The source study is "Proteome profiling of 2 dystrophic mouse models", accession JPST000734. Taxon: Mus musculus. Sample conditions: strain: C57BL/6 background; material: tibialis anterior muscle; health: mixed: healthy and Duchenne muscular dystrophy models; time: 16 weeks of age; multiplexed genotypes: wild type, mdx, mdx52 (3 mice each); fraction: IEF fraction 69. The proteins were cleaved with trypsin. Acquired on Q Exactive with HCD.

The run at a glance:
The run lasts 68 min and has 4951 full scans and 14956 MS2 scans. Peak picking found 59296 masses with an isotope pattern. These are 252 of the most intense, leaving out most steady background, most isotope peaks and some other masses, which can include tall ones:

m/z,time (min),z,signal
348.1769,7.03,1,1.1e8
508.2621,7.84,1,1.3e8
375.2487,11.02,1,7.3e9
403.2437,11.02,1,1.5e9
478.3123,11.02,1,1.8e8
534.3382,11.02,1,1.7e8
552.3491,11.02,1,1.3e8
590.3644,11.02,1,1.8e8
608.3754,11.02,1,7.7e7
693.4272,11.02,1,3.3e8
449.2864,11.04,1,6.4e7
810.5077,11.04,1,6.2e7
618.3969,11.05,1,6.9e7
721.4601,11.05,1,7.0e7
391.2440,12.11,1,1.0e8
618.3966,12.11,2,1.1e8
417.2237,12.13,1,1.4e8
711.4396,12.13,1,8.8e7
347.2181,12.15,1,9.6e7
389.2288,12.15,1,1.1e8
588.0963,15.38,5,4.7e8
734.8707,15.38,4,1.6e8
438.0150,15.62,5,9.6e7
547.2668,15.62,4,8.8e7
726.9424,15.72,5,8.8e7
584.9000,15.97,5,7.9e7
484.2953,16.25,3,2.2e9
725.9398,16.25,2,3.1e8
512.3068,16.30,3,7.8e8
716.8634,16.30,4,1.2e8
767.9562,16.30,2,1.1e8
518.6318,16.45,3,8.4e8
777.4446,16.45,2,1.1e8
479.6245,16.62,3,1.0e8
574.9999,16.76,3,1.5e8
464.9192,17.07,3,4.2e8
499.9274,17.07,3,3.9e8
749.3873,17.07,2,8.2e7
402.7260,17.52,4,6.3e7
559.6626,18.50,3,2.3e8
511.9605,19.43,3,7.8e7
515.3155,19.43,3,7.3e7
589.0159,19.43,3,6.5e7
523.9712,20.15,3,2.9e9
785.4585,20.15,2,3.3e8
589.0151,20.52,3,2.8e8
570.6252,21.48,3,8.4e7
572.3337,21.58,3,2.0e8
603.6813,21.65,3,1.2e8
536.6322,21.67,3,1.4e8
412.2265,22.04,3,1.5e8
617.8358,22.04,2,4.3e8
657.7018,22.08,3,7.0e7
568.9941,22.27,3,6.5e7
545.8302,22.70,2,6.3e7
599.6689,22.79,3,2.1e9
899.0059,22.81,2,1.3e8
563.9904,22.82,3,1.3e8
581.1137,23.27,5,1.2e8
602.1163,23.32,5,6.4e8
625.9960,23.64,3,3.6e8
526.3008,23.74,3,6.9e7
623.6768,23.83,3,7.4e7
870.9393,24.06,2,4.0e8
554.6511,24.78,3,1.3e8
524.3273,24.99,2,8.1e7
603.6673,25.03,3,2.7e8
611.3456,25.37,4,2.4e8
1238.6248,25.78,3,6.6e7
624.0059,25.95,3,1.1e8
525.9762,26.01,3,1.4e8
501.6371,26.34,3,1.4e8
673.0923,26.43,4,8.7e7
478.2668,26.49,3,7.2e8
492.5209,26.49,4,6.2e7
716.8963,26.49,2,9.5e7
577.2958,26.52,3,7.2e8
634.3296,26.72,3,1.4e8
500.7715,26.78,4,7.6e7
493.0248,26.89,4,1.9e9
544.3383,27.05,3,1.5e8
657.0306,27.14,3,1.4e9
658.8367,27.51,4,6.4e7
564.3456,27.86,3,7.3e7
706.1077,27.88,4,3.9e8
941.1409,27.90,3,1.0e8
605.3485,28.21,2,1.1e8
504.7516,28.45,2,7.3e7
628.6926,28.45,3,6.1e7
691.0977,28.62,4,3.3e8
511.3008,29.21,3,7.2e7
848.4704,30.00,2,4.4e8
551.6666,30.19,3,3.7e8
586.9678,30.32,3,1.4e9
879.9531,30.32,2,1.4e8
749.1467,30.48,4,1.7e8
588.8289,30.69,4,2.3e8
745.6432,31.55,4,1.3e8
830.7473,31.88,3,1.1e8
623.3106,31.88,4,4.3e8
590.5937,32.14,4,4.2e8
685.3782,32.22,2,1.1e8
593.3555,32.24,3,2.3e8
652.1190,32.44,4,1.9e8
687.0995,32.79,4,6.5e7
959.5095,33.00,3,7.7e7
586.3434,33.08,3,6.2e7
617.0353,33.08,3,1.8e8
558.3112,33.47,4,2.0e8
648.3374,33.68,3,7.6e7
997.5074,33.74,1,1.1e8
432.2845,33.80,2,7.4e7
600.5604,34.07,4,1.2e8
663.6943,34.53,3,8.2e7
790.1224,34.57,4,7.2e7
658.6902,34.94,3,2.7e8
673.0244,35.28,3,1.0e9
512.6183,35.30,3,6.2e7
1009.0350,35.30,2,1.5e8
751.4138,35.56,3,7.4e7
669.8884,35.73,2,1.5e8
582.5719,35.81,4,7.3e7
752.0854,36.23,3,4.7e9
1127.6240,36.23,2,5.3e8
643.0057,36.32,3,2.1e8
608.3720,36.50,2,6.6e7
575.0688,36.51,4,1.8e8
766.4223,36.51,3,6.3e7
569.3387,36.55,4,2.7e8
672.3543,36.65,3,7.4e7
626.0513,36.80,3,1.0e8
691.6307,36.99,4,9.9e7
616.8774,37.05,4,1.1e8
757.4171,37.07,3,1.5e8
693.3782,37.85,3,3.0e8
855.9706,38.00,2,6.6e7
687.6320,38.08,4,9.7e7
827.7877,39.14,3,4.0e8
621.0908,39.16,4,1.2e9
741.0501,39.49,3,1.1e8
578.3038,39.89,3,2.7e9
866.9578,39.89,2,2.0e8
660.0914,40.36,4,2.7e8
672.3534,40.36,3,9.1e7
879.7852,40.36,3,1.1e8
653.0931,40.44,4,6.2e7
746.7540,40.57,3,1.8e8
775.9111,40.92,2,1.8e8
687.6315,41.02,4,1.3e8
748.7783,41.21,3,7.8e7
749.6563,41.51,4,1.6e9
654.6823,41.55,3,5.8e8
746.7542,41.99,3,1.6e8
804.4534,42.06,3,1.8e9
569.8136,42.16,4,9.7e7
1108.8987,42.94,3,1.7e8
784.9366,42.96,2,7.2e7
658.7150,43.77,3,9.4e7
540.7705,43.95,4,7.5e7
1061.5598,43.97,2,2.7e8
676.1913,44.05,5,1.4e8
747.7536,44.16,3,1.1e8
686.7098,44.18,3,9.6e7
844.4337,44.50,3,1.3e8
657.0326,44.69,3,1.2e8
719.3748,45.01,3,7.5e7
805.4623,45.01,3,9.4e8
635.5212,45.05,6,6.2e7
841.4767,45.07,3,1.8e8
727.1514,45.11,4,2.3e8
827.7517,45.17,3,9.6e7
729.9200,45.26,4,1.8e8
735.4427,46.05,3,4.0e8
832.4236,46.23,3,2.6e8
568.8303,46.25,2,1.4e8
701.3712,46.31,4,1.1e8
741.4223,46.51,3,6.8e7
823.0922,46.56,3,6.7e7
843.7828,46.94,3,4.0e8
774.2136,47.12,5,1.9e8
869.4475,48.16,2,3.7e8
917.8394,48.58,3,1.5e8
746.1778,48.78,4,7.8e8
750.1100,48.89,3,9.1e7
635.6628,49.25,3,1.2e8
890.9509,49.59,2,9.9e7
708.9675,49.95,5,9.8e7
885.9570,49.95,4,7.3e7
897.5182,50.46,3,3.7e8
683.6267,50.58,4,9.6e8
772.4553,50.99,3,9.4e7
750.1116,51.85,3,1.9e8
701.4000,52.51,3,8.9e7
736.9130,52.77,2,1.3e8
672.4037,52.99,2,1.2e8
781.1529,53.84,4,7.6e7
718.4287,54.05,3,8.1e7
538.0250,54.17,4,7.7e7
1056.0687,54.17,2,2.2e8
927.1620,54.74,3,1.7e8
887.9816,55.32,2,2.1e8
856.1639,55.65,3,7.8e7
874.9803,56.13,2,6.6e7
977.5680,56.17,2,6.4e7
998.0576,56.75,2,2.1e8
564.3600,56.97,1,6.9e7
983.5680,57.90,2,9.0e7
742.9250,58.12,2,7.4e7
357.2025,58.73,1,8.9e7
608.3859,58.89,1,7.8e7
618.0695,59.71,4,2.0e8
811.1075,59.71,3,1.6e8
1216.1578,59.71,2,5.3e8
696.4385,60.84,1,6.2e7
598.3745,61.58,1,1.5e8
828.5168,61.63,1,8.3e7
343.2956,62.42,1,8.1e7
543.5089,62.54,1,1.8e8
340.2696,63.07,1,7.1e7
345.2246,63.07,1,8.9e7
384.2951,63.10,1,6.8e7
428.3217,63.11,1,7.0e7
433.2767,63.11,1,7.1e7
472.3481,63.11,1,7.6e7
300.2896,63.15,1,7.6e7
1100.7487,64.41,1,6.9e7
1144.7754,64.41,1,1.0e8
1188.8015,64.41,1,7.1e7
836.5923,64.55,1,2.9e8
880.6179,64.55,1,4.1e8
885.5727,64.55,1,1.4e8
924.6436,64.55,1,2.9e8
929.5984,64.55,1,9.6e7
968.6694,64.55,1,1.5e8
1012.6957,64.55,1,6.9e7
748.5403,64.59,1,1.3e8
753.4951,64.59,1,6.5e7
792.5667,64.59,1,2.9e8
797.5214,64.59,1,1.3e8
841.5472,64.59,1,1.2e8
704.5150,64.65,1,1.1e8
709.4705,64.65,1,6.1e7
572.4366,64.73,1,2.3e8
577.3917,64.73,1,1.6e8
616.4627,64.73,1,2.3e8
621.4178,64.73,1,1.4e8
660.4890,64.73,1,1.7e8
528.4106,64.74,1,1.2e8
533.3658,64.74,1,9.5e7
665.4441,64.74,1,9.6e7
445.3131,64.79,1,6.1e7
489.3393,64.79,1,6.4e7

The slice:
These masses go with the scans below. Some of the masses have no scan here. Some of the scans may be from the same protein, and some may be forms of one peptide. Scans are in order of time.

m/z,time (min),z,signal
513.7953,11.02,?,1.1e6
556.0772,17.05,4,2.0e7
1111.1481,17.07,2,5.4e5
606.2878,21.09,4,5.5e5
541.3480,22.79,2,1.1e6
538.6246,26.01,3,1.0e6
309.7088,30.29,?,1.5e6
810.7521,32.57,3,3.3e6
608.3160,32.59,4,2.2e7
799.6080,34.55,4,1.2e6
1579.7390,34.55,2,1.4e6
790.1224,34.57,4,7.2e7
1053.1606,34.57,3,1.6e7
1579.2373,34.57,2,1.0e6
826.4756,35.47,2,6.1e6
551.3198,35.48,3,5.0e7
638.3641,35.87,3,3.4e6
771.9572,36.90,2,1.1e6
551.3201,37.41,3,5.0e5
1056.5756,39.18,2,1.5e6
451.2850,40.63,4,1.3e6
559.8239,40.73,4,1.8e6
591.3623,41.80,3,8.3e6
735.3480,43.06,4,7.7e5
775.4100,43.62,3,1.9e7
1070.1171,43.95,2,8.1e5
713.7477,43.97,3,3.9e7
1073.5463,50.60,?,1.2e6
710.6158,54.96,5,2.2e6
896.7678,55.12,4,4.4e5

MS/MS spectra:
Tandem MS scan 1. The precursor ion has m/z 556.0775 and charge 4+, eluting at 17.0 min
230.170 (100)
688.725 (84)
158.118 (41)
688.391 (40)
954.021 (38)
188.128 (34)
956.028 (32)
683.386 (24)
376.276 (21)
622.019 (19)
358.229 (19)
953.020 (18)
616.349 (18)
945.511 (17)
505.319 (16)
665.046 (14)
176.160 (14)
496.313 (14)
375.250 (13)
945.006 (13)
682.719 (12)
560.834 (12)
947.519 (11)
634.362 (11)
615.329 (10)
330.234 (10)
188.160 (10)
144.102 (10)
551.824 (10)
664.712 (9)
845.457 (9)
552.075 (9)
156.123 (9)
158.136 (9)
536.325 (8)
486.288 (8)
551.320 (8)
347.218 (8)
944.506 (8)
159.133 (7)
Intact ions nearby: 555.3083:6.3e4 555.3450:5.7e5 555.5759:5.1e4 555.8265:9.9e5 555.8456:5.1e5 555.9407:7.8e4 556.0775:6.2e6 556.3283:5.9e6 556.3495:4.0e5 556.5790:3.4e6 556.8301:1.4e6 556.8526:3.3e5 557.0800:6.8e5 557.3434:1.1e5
Rank 1: (tmt)-QQEK(tmt)EEK(tmt)EEK(tmt)
Confidence: very strong
Fragment annotation:
- 230.170: tag ion
- 376.276: y(1)
- 358.229: b(1)
- 616.349: y(3)-H2O
- 505.319: y(2)
- 496.313: y(4)^2
- 560.834: y(5)^2
- 634.362: y(3)
- 615.329: b(3)
- 330.234: a(1)
- 551.824: parent-NH3^4
- 552.075: parent-NH3^4+i
- 536.325: y(7)^3
- 486.288: b(2)
- 551.320: b(5)^2

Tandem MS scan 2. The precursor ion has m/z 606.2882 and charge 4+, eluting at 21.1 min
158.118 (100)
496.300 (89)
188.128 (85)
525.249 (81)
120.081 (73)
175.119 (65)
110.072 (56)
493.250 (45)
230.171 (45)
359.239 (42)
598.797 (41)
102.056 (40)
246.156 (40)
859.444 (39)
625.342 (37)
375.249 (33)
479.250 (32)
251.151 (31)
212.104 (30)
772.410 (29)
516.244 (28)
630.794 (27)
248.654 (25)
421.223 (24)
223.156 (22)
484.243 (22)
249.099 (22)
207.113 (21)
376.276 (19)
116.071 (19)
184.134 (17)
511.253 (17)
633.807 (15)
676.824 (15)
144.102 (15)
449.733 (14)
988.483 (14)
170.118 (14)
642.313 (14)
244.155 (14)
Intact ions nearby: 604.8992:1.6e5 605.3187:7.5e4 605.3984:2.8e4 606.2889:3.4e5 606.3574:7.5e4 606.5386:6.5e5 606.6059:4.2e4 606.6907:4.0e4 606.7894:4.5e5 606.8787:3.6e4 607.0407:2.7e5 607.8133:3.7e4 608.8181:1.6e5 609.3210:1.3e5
Rank 1: (tmt)-RDQM(ox)EGSPNSSESFEHIAR
Confidence: very strong
Fragment annotation:
- 496.300: y(4)
- 525.249: b(7)^2
- 120.081: immonium F
- 175.119: y(1)
- 110.072: immonium H
- 230.171: tag ion
- 359.239: y(3)
- 102.056: immonium E
- 246.156: y(2)
- 859.444: y(7)
- 625.342: y(5)
- 251.151: b(2)^2
- 212.104: int(PN)
- 772.410: y(6)
- 516.244: b(7)-H2O^2
- 630.794: b(9)^2
- 248.654: y(4)^2
- 421.223: y(7)-H2O^2
- 988.483: y(8)

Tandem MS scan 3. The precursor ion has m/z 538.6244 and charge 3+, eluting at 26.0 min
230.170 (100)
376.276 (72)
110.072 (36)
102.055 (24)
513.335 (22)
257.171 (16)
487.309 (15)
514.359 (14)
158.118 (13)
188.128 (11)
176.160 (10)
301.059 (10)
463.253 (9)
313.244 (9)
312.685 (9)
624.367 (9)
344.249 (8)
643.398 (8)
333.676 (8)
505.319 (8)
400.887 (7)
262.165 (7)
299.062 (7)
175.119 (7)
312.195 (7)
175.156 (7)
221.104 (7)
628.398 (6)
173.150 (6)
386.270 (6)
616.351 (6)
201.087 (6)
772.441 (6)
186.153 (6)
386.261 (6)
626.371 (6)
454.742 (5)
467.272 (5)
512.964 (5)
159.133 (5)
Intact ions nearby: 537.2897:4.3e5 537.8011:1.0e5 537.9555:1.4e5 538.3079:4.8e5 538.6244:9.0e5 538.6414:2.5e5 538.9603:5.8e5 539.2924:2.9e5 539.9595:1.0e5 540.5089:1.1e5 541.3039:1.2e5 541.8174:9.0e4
Rank 1: (tmt)-RLEELNSEK(tmt) and a calcium ion in place of two protons (+37.947 Da), position not fixed by the fragments
Confidence: strong
Fragment annotation:
- 230.170: tag ion
- 376.276: y(1)
- 102.055: immonium E
- 487.309: y(2)-H2O
- 505.319: y(2)
- 628.398: b(3)
- 386.270: b(1)
- 454.742: b(5)^2

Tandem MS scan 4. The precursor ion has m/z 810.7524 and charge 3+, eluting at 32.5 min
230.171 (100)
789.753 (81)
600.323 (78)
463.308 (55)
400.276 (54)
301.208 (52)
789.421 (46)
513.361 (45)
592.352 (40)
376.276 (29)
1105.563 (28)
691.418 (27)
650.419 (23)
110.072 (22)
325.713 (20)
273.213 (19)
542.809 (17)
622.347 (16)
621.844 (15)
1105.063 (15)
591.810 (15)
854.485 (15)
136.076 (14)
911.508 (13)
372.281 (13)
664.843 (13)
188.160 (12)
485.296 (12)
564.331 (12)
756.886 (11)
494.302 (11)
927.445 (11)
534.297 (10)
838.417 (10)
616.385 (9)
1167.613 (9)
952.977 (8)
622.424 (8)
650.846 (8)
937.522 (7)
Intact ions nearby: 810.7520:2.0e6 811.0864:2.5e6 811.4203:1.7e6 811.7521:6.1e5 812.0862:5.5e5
Rank 1: (tmt)-AVIHYRDDETM(ox)YVESK(tmt)
Confidence: very strong
Fragment annotation:
- 230.171: tag ion
- 789.753: parent-CH4SO^3+i
- 600.323: b(8)^2
- 463.308: y(2)
- 400.276: b(2)
- 301.208: b(1)
- 789.421: parent-CH4SO^3
- 513.361: b(3)
- 592.352: y(3)
- 376.276: y(1)
- 691.418: y(4)
- 650.419: b(4)
- 110.072: immonium H
- 325.713: b(4)^2
- 273.213: a(1)
- 542.809: b(7)^2
- 591.810: b(8)-NH3^2
- 854.485: y(5)
- 136.076: immonium Y
- 372.281: a(2)
- 664.843: b(9)^2
- 485.296: b(6)^2
- 534.297: b(7)-NH3^2
- 1167.613: y(8)-CH4SO
- 622.424: a(4)
- 937.522: y(6)-CH4SO

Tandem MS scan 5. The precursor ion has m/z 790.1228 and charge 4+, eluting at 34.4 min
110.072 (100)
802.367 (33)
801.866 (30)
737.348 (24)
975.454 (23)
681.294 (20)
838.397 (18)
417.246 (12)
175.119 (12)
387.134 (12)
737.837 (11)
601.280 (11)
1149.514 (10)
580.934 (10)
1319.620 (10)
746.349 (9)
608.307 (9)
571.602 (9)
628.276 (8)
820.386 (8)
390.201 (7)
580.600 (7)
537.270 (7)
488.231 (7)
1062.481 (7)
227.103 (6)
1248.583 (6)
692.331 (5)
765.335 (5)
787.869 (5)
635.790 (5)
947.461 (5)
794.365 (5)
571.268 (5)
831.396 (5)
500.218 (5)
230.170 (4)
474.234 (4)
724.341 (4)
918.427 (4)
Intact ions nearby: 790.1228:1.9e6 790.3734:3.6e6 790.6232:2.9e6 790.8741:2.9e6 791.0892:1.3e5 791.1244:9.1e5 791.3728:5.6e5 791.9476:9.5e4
Rank 1: (tmt)-C(cam)FAETHPEC(cam)LQHVAVSSGSGQNDLER
Confidence: very strong
Fragment annotation:
- 110.072: immonium H
- 802.367: b(11)^2+i
- 801.866: b(11)^2
- 737.348: b(4)
- 975.454: b(6)
- 681.294: b(9)^2
- 838.397: b(5)
- 417.246: y(3)
- 175.119: y(1)
- 387.134: int(PEC(cam))
- 737.837: b(10)^2
- 601.280: b(8)^2
- 1149.514: y(11)
- 580.934: b(12)^3+i
- 1319.620: y(13)
- 608.307: b(3)
- 628.276: int(PEC(cam)LQ)
- 820.386: b(5)-H2O
- 390.201: b(1)
- 580.600: b(12)^3
- 537.270: b(2)
- 488.231: b(6)^2
- 1062.481: y(10)
- 227.103: int(PE)
- 1248.583: y(12)
- 765.335: int(PEC(cam)LQH)
- 947.461: a(6)
- 831.396: y(7)
- 500.218: int(PEC(cam)L)
- 230.170: tag ion
- 918.427: y(8)

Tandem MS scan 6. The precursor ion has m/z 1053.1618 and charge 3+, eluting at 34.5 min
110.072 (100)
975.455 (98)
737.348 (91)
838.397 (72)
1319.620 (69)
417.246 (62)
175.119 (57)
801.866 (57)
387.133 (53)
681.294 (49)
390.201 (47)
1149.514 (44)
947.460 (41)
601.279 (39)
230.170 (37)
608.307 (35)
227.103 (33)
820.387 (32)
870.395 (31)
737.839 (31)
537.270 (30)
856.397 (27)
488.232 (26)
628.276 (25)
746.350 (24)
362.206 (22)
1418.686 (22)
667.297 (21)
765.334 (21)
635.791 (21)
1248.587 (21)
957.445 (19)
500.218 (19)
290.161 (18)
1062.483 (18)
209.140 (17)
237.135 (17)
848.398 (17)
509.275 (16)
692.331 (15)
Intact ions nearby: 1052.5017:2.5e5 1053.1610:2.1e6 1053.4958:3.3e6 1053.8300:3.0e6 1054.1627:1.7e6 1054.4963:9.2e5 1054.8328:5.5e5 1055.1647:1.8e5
Rank 1: (tmt)-C(cam)FAETHPEC(cam)LQHVAVSGSSGQNDLER
Confidence: weak
Alternative assignments: (tmt)-C(cam)FAETHPEC(cam)LQHVAVSSGSGQNDLER (very weak)
These differ by one swap of neighbours.
Fragment annotation, assuming the first:
- 110.072: immonium H
- 975.455: b(6)
- 737.348: b(4)
- 838.397: b(5)
- 1319.620: y(13)
- 417.246: y(3)
- 175.119: y(1)
- 801.866: b(11)^2
- 387.133: int(PEC(cam))
- 681.294: b(9)^2
- 390.201: b(1)
- 1149.514: y(11)
- 947.460: a(6)
- 601.279: b(8)^2
- 230.170: tag ion
- 608.307: b(3)
- 227.103: int(PE)
- 820.387: b(5)-H2O
- 870.395: b(12)^2
- 737.839: b(10)^2
- 537.270: b(2)
- 488.232: b(6)^2
- 628.276: int(PEC(cam)LQ)
- 362.206: a(1)
- 1418.686: y(14)
- 765.334: int(PEC(cam)LQH)
- 1248.587: y(12)
- 957.445: b(6)-H2O
- 500.218: int(PEC(cam)L)
- 1062.483: y(10)
- 209.140: int(HV-CO)
- 237.135: int(HV)
- 509.275: a(2)

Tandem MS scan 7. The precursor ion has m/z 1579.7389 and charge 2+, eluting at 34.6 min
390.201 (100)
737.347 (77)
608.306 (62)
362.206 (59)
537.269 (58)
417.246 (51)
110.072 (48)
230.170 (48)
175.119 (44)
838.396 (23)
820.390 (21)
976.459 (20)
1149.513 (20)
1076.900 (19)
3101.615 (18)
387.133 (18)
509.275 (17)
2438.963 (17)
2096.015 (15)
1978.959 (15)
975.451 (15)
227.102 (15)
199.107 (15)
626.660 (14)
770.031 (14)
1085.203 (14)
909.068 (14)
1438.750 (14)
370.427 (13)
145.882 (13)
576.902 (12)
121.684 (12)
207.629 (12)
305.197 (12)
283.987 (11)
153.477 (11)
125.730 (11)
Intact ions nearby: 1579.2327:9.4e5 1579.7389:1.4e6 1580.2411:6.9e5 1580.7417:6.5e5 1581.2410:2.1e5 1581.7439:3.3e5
Rank 1: (tmt)-C(cam)FAETHPEC(cam)LQHVAVSSGSGQNDLER isolated at M+1
Confidence: strong
Fragment annotation:
- 390.201: b(1)
- 737.347: b(4)
- 608.306: b(3)
- 362.206: a(1)
- 537.269: b(2)
- 417.246: y(3)
- 110.072: immonium H
- 230.170: tag ion
- 175.119: y(1)
- 838.396: b(5)
- 820.390: b(5)-H2O
- 976.459: b(6)+i
- 1149.513: y(11)
- 387.133: int(PEC(cam))
- 509.275: a(2)
- 975.451: b(6)
- 227.102: int(PE)
- 199.107: int(PE-CO)

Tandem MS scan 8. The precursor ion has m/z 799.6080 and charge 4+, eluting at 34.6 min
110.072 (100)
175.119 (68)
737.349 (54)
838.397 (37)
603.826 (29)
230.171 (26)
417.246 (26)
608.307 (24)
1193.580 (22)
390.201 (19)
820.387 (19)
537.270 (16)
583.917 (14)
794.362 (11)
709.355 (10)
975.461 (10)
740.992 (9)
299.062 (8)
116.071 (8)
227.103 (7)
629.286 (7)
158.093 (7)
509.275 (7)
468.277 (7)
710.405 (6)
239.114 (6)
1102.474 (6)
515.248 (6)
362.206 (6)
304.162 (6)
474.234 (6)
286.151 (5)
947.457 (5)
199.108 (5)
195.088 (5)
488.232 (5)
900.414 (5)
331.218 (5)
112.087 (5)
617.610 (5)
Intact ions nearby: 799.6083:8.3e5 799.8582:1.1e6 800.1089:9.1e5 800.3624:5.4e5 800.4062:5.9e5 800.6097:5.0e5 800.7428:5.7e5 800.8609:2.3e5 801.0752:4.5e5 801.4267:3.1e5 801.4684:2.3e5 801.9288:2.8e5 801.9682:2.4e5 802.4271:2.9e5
Rank 1: (tmt)-C(cam)FAETHPEC(cam)LQHVAVSSGSGQNDLER and a calcium ion in place of two protons (+37.947 Da), position not fixed by the fragments
Confidence: weak
Fragment annotation:
- 110.072: immonium H
- 175.119: y(1)
- 737.349: b(4)
- 838.397: b(5)
- 230.171: tag ion
- 417.246: y(3)
- 608.307: b(3)
- 390.201: b(1)
- 820.387: b(5)-H2O
- 537.270: b(2)
- 709.355: a(4)
- 975.461: b(6)
- 740.992: b(17)^3
- 629.286: y(5)-NH3
- 158.093: y(1)-NH3
- 509.275: a(2)
- 239.114: int(TH)
- 1102.474: b(17)-NH3^2
- 515.248: y(4)-NH3
- 362.206: a(1)
- 304.162: y(2)
- 286.151: y(2)-H2O
- 947.457: a(6)
- 488.232: b(6)^2
- 900.414: y(8)-H2O
- 112.087: immonium R-NH3

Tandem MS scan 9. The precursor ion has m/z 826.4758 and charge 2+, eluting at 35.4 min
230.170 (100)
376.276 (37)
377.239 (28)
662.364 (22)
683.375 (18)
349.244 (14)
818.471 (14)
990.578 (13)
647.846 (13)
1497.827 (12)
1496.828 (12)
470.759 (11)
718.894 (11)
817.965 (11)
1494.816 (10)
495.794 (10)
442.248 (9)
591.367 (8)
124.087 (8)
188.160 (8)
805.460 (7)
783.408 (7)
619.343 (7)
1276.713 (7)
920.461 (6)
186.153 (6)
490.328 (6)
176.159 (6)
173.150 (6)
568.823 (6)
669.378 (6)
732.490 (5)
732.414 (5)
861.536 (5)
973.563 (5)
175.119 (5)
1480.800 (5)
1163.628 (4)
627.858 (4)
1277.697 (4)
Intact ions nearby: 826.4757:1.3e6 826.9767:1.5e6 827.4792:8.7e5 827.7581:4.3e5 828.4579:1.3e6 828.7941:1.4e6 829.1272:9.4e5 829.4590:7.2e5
Rank 1: (tmt)-FLGDEETVRK(tmt)
Confidence: very strong
Fragment annotation:
- 230.170: tag ion
- 376.276: y(1)
- 377.239: b(1)
- 662.364: b(4)
- 349.244: a(1)
- 818.471: parent-NH3^2+i
- 990.578: y(6)
- 817.965: parent-NH3^2
- 495.794: y(6)^2
- 920.461: b(6)
- 490.328: b(2)
- 732.490: y(4)
- 861.536: y(5)

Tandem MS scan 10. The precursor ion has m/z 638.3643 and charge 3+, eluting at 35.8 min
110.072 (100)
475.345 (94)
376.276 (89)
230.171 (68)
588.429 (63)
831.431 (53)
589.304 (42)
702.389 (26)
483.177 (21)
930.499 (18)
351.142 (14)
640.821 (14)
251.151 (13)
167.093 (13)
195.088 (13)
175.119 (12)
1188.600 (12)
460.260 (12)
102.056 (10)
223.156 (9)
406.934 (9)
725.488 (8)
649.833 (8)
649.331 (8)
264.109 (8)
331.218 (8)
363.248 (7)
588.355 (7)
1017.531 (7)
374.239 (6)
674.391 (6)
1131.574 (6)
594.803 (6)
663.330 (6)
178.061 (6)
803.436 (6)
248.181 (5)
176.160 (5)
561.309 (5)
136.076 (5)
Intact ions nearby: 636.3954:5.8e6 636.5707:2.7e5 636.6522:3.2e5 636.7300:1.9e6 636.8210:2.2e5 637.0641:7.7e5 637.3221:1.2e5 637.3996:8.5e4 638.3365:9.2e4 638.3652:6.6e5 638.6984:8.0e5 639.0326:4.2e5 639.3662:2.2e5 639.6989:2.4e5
Rank 1: (tmt)-TEELEVSNGHLVK(tmt)
Confidence: very strong
Fragment annotation:
- 110.072: immonium H
- 475.345: y(2)
- 376.276: y(1)
- 230.171: tag ion
- 588.429: y(3)
- 831.431: b(5)
- 589.304: b(3)
- 702.389: b(4)
- 930.499: b(6)
- 251.151: int(HL)
- 167.093: int(GH-CO)
- 195.088: int(GH)
- 1188.600: b(9)
- 460.260: b(2)
- 102.056: immonium E
- 223.156: int(HL-CO)
- 725.488: y(4)
- 331.218: b(1)
- 363.248: y(4)^2
- 1017.531: b(7)
- 674.391: a(4)
- 1131.574: b(8)
- 663.330: b(10)^2
- 803.436: a(5)
- 561.309: a(3)

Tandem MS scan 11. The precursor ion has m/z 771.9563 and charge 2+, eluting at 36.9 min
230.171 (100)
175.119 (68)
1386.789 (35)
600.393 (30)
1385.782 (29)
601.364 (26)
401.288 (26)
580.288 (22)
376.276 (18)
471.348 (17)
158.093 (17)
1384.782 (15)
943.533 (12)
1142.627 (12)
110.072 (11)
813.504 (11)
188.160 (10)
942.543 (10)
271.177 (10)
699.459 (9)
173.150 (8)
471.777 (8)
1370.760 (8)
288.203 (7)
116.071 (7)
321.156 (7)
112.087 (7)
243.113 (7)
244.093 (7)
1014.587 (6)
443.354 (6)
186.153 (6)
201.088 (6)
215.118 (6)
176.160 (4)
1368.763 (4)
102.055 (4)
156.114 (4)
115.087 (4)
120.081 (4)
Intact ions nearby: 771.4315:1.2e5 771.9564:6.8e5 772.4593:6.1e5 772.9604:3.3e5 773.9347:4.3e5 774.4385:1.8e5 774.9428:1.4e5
Rank 1: K(tmt)LEVNEAELLR
Confidence: weak
Alternative assignments: (tmt)-KLEVNEAELLR (very weak)
The doubt is over which residue is modified.
Fragment annotation, assuming the first:
- 230.171: tag ion
- 175.119: y(1)
- 600.393: b(3)
- 601.364: y(5)
- 401.288: y(3)
- 471.348: b(2)
- 158.093: y(1)-NH3
- 1142.627: b(8)
- 813.504: b(5)
- 942.543: b(6)
- 271.177: y(2)-NH3
- 699.459: b(4)
- 471.777: b(6)^2
- 288.203: y(2)
- 112.087: immonium R-NH3
- 244.093: int(NE)
- 443.354: a(2)
- 201.088: int(EA)
- 102.055: immonium E

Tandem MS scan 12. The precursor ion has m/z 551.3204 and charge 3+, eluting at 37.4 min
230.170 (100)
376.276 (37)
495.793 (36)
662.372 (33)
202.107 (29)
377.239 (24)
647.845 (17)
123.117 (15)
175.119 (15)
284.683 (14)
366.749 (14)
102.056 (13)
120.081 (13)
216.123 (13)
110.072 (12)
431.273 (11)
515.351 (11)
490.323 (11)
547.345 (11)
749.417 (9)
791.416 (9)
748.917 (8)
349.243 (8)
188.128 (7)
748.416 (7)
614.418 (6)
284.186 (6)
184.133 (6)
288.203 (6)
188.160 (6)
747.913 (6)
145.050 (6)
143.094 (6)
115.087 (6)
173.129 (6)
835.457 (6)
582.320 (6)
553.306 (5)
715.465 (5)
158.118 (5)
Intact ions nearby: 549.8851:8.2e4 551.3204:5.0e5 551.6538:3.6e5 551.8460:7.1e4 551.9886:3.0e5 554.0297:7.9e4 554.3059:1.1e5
Same neutral mass as scan 9, in a different charge state, but 2 min later. The peaks in common include that scan's b(1), b(2), b(4), y(1) and y(6)^2.
Rank 1: (tmt)-FLGDEETVRK(tmt)
Confidence: very strong
Fragment annotation:
- 230.170: tag ion
- 376.276: y(1)
- 495.793: y(6)^2
- 662.372: b(4)
- 377.239: b(1)
- 366.749: y(4)^2
- 102.056: immonium E
- 120.081: immonium F
- 431.273: y(5)^2
- 515.351: y(2)-NH3
- 490.323: b(2)
- 547.345: b(3)
- 791.416: b(5)
- 349.243: a(1)
- 614.418: y(3)-NH3
- 553.306: y(7)^2
- 715.465: y(4)-NH3

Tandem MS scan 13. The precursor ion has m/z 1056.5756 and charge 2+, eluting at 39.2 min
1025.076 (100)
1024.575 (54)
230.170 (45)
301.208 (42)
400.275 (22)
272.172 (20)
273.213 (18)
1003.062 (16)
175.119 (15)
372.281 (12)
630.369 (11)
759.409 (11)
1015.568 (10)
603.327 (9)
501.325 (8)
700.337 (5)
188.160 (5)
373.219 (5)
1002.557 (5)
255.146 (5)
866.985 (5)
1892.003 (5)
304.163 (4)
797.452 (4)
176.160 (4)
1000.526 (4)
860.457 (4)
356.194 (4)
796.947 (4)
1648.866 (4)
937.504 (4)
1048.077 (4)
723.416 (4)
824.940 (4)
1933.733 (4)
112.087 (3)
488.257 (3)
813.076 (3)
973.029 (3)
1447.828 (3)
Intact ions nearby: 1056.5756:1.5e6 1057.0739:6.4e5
Rank 1: (tmt)-AVTEETVK(tmt)EFM(ox)TPR
Confidence: very strong
Fragment annotation:
- 1025.076: parent-CH4SO^2+i
- 1024.575: parent-CH4SO^2
- 230.170: tag ion
- 301.208: b(1)
- 400.275: b(2)
- 272.172: y(2)
- 273.213: a(1)
- 175.119: y(1)
- 372.281: a(2)
- 630.369: b(4)
- 759.409: b(5)
- 603.327: y(5)-CH4SO
- 501.325: b(3)
- 373.219: y(3)
- 255.146: y(2)-NH3
- 797.452: b(10)^2+i
- 860.457: b(6)
- 356.194: y(3)-NH3
- 796.947: b(10)^2
- 1648.866: y(12)-CH4SO
- 723.416: b(9)^2
- 112.087: immonium R-NH3

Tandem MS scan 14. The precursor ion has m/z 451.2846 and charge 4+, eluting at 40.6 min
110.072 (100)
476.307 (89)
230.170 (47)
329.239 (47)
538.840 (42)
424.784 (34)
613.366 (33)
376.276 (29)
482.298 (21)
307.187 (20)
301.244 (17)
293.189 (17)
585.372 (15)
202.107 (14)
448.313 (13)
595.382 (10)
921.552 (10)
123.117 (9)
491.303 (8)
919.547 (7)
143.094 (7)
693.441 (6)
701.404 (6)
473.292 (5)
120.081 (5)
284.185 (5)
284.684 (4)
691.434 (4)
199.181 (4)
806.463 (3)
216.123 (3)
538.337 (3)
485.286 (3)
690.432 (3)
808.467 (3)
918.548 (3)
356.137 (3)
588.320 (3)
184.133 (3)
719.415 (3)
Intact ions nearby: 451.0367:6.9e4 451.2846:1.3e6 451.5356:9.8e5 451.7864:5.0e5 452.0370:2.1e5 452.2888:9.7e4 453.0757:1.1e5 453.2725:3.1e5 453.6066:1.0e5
Rank 1: (tmt)-VFHILDK(tmt)DK(tmt)
Confidence: very strong
Fragment annotation:
- 110.072: immonium H
- 476.307: b(2)
- 230.170: tag ion
- 329.239: b(1)
- 538.840: y(5)^2
- 424.784: y(3)^2
- 613.366: b(3)
- 376.276: y(1)
- 482.298: y(4)^2
- 307.187: b(3)^2
- 301.244: a(1)
- 585.372: a(3)
- 448.313: a(2)
- 595.382: y(6)^2
- 491.303: y(2)
- 701.404: int(LDK(tmt)D)
- 473.292: y(2)-H2O
- 120.081: immonium F
- 588.320: int(DK(tmt)D)

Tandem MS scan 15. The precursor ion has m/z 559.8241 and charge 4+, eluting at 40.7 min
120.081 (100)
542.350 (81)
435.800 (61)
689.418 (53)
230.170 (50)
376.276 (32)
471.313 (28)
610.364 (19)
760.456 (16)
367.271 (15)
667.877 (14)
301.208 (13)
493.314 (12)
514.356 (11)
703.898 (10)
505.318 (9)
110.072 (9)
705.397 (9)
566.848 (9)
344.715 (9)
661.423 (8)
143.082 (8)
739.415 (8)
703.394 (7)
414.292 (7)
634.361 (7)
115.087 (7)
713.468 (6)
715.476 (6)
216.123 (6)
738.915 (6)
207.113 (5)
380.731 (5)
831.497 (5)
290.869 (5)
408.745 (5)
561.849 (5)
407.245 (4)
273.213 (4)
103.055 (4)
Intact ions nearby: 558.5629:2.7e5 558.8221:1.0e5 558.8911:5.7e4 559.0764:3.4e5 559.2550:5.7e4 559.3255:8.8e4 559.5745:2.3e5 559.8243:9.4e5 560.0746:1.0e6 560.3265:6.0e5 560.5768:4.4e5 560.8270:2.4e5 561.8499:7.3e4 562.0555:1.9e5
Rank 1: (tmt)-AIGAFAAADSFDHK(tmt)K(tmt)
Confidence: very strong
Fragment annotation:
- 120.081: immonium F
- 542.350: b(4)
- 435.800: y(3)^2
- 689.418: b(5)
- 230.170: tag ion
- 376.276: y(1)
- 471.313: b(3)
- 610.364: y(6)^2
- 760.456: b(6)
- 367.271: y(2)^2
- 667.877: y(7)^2
- 301.208: b(1)
- 493.314: y(4)^2
- 514.356: a(4)
- 703.898: y(8)^2+i
- 110.072: immonium H
- 566.848: y(5)^2
- 661.423: a(5)
- 143.082: int(AA)
- 739.415: y(9)^2+i
- 703.394: y(8)^2
- 414.292: b(2)
- 115.087: int(AA-CO)
- 738.915: y(9)^2
- 831.497: b(7)
- 290.869: y(3)^3
- 407.245: y(6)^3
- 273.213: a(1)

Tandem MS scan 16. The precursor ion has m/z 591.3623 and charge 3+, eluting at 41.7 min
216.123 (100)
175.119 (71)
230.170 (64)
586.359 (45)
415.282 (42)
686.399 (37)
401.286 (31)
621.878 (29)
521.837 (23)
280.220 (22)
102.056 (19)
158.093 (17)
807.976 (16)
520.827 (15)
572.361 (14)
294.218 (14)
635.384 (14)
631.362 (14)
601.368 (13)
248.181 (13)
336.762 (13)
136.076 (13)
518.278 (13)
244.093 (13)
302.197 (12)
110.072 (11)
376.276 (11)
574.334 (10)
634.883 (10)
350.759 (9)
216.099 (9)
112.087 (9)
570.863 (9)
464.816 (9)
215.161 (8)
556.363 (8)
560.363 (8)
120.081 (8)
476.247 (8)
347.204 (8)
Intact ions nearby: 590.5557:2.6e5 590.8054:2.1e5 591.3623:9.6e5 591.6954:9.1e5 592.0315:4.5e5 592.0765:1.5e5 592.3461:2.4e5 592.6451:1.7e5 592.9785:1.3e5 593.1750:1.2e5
Rank 1: (tmt)-K(tmt)LEVNEAELLR
Confidence: very strong
Fragment annotation:
- 175.119: y(1)
- 230.170: tag ion
- 586.359: b(6)^2
- 415.282: b(3)^2
- 686.399: b(8)^2
- 401.286: y(3)
- 621.878: b(7)^2
- 521.837: b(5)^2
- 102.056: immonium E
- 158.093: y(1)-NH3
- 294.218: b(1)^2
- 601.368: y(5)
- 244.093: int(NE)
- 350.759: b(2)^2
- 216.099: int(NE-CO)
- 112.087: immonium R-NH3
- 464.816: b(4)^2

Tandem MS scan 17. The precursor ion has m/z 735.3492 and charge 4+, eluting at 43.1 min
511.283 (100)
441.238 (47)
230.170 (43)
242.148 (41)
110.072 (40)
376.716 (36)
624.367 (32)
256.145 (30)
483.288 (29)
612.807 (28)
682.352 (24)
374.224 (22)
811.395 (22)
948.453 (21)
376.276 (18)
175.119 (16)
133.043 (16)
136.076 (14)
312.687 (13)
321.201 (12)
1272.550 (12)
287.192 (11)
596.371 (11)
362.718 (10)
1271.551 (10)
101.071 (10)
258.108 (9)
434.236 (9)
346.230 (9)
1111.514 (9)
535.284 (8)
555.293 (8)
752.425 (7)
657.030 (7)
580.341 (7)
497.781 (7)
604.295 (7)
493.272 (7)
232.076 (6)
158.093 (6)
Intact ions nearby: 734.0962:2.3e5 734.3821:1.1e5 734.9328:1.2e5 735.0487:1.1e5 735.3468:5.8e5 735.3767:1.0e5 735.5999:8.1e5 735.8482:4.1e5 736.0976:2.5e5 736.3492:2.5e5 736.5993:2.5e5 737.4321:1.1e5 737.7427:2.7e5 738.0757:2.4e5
Rank 1: (tmt)-GSHLQEIDDVC(cam)AIC(cam)YHEFTTSAR
Confidence: very strong
Fragment annotation:
- 511.283: b(3)
- 441.238: b(6)^2
- 230.170: tag ion
- 242.148: int(LQ)
- 110.072: immonium H
- 376.716: b(5)^2
- 624.367: b(4)
- 256.145: b(3)^2
- 483.288: a(3)
- 612.807: b(9)^2
- 682.352: y(6)
- 374.224: b(2)
- 811.395: y(7)
- 948.453: y(8)
- 175.119: y(1)
- 133.043: immonium C(cam)
- 136.076: immonium Y
- 312.687: b(4)^2
- 1272.550: y(10)+i
- 287.192: b(1)
- 596.371: a(4)
- 1271.551: y(10)
- 101.071: immonium Q
- 258.108: int(QE)
- 434.236: y(4)
- 346.230: a(2)
- 1111.514: y(9)
- 535.284: y(5)
- 555.293: b(8)^2
- 752.425: b(5)
- 497.781: b(7)^2
- 604.295: b(9)-NH3^2
- 493.272: b(3)-H2O
- 232.076: int(C(cam)A)
- 158.093: y(1)-NH3

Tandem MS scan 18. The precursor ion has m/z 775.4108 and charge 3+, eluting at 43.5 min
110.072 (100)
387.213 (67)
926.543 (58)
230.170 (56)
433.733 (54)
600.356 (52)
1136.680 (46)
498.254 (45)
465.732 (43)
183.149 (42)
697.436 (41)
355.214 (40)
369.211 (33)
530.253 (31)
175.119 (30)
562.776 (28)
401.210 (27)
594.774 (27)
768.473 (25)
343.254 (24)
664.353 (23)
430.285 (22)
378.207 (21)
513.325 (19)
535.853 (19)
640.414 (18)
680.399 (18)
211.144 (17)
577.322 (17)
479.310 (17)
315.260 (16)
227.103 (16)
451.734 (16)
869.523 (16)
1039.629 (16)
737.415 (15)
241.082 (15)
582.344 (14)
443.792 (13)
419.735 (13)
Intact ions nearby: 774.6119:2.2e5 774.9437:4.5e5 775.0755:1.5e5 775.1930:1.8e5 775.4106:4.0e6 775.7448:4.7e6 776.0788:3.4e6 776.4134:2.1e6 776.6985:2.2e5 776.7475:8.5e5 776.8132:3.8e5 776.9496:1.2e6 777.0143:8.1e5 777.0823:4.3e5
Rank 1: (tmt)-ISM(ox)SHEEEPLGTAGPLALAR
Confidence: very strong
Fragment annotation:
- 110.072: immonium H
- 926.543: y(10)
- 230.170: tag ion
- 600.356: b(4)-CH4SO
- 1136.680: y(12)
- 465.732: b(6)^2
- 183.149: int(PL-CO)
- 697.436: y(7)
- 369.211: int(PLGT)
- 530.253: b(7)^2
- 175.119: y(1)
- 401.210: b(5)^2
- 594.774: b(8)^2
- 768.473: y(8)
- 343.254: b(1)
- 664.353: b(4)
- 430.285: b(2)
- 513.325: b(3)-CH4SO
- 640.414: y(6)
- 211.144: int(PL)
- 577.322: b(3)
- 315.260: a(1)
- 227.103: int(EP)
- 869.523: y(9)
- 1039.629: y(11)
- 737.415: b(5)-CH4SO

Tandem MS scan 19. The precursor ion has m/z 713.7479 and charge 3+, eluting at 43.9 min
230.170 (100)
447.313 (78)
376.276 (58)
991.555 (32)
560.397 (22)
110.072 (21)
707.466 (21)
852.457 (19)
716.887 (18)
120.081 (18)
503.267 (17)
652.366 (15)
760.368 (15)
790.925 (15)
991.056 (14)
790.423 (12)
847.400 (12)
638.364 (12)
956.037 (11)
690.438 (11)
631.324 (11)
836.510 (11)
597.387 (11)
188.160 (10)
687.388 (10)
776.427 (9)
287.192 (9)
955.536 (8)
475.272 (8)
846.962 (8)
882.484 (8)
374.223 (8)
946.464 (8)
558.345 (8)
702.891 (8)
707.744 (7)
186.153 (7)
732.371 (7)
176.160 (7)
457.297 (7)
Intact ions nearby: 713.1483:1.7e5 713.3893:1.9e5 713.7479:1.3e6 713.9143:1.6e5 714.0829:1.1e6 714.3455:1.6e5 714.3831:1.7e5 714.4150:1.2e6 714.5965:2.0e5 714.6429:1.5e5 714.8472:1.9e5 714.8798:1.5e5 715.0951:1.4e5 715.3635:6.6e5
Rank 1: (tmt)-GSEQESVK(tmt)EFLAK(tmt)
Confidence: very strong
Fragment annotation:
- 230.170: tag ion
- 447.313: y(2)
- 376.276: y(1)
- 560.397: y(3)
- 707.466: y(4)
- 716.887: b(9)^2
- 120.081: immonium F
- 503.267: b(3)
- 652.366: b(8)^2
- 760.368: b(5)
- 790.925: b(10)^2+i
- 790.423: b(10)^2
- 847.400: b(6)
- 690.438: y(8)^2
- 631.324: b(4)
- 836.510: y(5)
- 597.387: y(6)^2
- 287.192: b(1)
- 475.272: a(3)
- 846.962: b(11)^2
- 882.484: b(12)^2
- 374.223: b(2)
- 946.464: b(7)
- 707.744: parent-H2O^3
- 732.371: a(5)

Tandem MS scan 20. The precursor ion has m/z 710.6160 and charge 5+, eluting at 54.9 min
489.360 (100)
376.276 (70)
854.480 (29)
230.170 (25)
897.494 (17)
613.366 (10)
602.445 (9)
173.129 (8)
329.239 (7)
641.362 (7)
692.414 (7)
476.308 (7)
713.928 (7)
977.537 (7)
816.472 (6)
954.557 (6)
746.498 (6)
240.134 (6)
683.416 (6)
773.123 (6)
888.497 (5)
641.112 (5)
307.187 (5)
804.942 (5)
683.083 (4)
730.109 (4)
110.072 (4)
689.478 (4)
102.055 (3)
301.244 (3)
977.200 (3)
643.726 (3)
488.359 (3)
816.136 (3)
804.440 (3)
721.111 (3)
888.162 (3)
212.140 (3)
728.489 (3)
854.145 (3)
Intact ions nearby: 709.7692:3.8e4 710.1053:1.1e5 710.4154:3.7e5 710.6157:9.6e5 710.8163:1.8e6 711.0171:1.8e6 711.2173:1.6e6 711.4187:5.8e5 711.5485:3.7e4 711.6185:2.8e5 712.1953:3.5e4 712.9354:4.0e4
Against scan 14, the neutral mass is about 1746.93 Da heavier. The peaks in common include scan 14's b(1), b(2), b(3), b(3)^2 and y(1).
Rank 1: (tmt)-VFHILDK(tmt)DK(tmt)SGFIEEDELGSILK(tmt)
Confidence: very strong
Fragment annotation:
- 489.360: y(2)
- 376.276: y(1)
- 854.480: b(16)^3
- 230.170: tag ion
- 897.494: b(17)^3
- 613.366: b(3)
- 602.445: y(3)
- 329.239: b(1)
- 692.414: b(12)^3
- 476.308: b(2)
- 713.928: b(8)^2
- 816.472: b(15)^3+i
- 954.557: b(6)
- 746.498: y(5)
- 773.123: b(14)^3
- 307.187: b(3)^2
- 730.109: b(13)^3
- 110.072: immonium H
- 689.478: y(4)
- 102.055: immonium E
- 301.244: a(1)
- 816.136: b(15)^3
- 728.489: y(5)-H2O

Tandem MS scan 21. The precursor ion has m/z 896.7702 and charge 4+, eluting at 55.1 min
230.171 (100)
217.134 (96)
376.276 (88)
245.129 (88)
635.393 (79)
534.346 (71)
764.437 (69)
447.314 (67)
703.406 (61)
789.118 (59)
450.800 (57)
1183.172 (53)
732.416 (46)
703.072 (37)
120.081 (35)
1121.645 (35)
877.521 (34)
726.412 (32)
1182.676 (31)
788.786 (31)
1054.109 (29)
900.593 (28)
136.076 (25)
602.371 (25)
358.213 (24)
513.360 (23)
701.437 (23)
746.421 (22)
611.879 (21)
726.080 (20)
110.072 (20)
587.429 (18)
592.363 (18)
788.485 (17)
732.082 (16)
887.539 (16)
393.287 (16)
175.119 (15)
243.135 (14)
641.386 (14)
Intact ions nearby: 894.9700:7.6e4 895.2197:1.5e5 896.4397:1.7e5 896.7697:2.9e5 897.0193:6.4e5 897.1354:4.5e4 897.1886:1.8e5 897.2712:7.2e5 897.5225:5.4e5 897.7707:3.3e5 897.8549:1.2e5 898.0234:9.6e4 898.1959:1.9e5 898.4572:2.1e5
Rank 1: (tmt)-K(tmt)VVDNTTAK(tmt)EFADSLGVPFLETSAK(tmt)
Confidence: very strong
Fragment annotation:
- 230.171: tag ion
- 217.134: int(PF-CO)
- 376.276: y(1)
- 245.129: int(PF)
- 635.393: y(4)
- 534.346: y(3)
- 764.437: y(5)
- 447.314: y(2)
- 703.406: b(13)^3+i
- 789.118: b(16)^3+i
- 450.800: b(4)^2
- 1183.172: b(16)^2+i
- 703.072: b(13)^3
- 120.081: immonium F
- 1121.645: y(8)
- 877.521: y(6)
- 1182.676: b(16)^2
- 788.786: b(16)^3
- 1054.109: b(13)^2
- 900.593: b(4)
- 358.213: int(PFL)
- 746.421: y(5)-H2O
- 587.429: b(1)
- 732.082: b(14)^3
- 887.539: b(10)^2
- 393.287: b(3)^2
- 243.135: int(LE)

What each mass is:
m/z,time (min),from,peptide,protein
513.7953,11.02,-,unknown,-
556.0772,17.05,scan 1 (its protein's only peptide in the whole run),(tmt)-QQEK(tmt)EEK(tmt)EEK(tmt),Psme1 (rests on one peptide)
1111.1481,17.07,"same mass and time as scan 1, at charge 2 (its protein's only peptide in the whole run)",(tmt)-QQEK(tmt)EEK(tmt)EEK(tmt),Psme1 (rests on one peptide)
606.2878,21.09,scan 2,(tmt)-RDQM(ox)EGSPNSSESFEHIAR,Prrc2c
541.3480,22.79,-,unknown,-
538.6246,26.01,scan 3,"(tmt)-RLEELNSEK(tmt) and a calcium ion in place of two protons (+37.947 Da), position not fixed by the fragments",Agl
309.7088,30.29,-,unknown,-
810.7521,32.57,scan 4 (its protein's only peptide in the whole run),(tmt)-AVIHYRDDETM(ox)YVESK(tmt),Arpc2 (rests on one peptide)
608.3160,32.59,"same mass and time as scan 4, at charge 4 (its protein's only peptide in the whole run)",(tmt)-AVIHYRDDETM(ox)YVESK(tmt),Arpc2 (rests on one peptide)
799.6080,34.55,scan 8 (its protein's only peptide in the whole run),(tmt)-C(cam)FAETHPEC(cam)LQHVAVSSGSGQNDLER with a calcium ion in place of two protons (+37.947 Da) (unlocalised) (only a guess),"Gmpr, if the peptide is right (rests on one peptide)"
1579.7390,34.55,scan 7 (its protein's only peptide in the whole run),(tmt)-C(cam)FAETHPEC(cam)LQHVAVSSGSGQNDLER isolated at M+1,Gmpr (rests on one peptide)
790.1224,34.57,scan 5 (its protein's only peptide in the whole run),(tmt)-C(cam)FAETHPEC(cam)LQHVAVSSGSGQNDLER,Gmpr (rests on one peptide)
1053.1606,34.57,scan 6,(tmt)-C(cam)FAETHPEC(cam)LQHVAVSGSSGQNDLER (only a guess),-
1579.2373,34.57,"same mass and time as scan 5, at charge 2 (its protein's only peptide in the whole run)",(tmt)-C(cam)FAETHPEC(cam)LQHVAVSSGSGQNDLER,Gmpr (rests on one peptide)
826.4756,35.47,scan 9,(tmt)-FLGDEETVRK(tmt),Pgam2 (or a close relative)
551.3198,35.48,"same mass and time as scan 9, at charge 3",(tmt)-FLGDEETVRK(tmt),Pgam2 (or a close relative)
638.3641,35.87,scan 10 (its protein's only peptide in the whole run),(tmt)-TEELEVSNGHLVK(tmt),Lrrfip1 (or a close relative) (rests on one peptide)
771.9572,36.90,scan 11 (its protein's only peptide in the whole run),K(tmt)LEVNEAELLR (site uncertain),Cavin1 (rests on one peptide)
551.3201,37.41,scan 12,(tmt)-FLGDEETVRK(tmt),Pgam2 (or a close relative)
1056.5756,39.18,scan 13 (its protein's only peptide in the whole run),(tmt)-AVTEETVK(tmt)EFM(ox)TPR,Wars1 (rests on one peptide)
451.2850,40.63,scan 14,(tmt)-VFHILDK(tmt)DK(tmt),Pvalb
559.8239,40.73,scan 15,(tmt)-AIGAFAAADSFDHK(tmt)K(tmt),Pvalb
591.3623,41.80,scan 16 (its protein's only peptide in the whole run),(tmt)-K(tmt)LEVNEAELLR,Cavin1 (rests on one peptide)
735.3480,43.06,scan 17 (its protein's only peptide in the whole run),(tmt)-GSHLQEIDDVC(cam)AIC(cam)YHEFTTSAR,Rnf139 (rests on one peptide)
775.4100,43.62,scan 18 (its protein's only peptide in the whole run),(tmt)-ISM(ox)SHEEEPLGTAGPLALAR,Gmppb (rests on one peptide)
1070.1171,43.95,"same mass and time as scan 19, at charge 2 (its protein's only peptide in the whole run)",(tmt)-GSEQESVK(tmt)EFLAK(tmt),Prkaca (rests on one peptide)
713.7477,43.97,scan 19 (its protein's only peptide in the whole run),(tmt)-GSEQESVK(tmt)EFLAK(tmt),Prkaca (rests on one peptide)
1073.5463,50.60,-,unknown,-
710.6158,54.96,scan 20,(tmt)-VFHILDK(tmt)DK(tmt)SGFIEEDELGSILK(tmt),Pvalb
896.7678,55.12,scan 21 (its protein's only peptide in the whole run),(tmt)-K(tmt)VVDNTTAK(tmt)EFADSLGVPFLETSAK(tmt),Rab1b (rests on one peptide)

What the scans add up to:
- Scans 14, 15 and 20: 3 peptides of Parvalbumin alpha (Pvalb, P32848). These scans cover residues 15-29 and 47-69 of its 110 residues.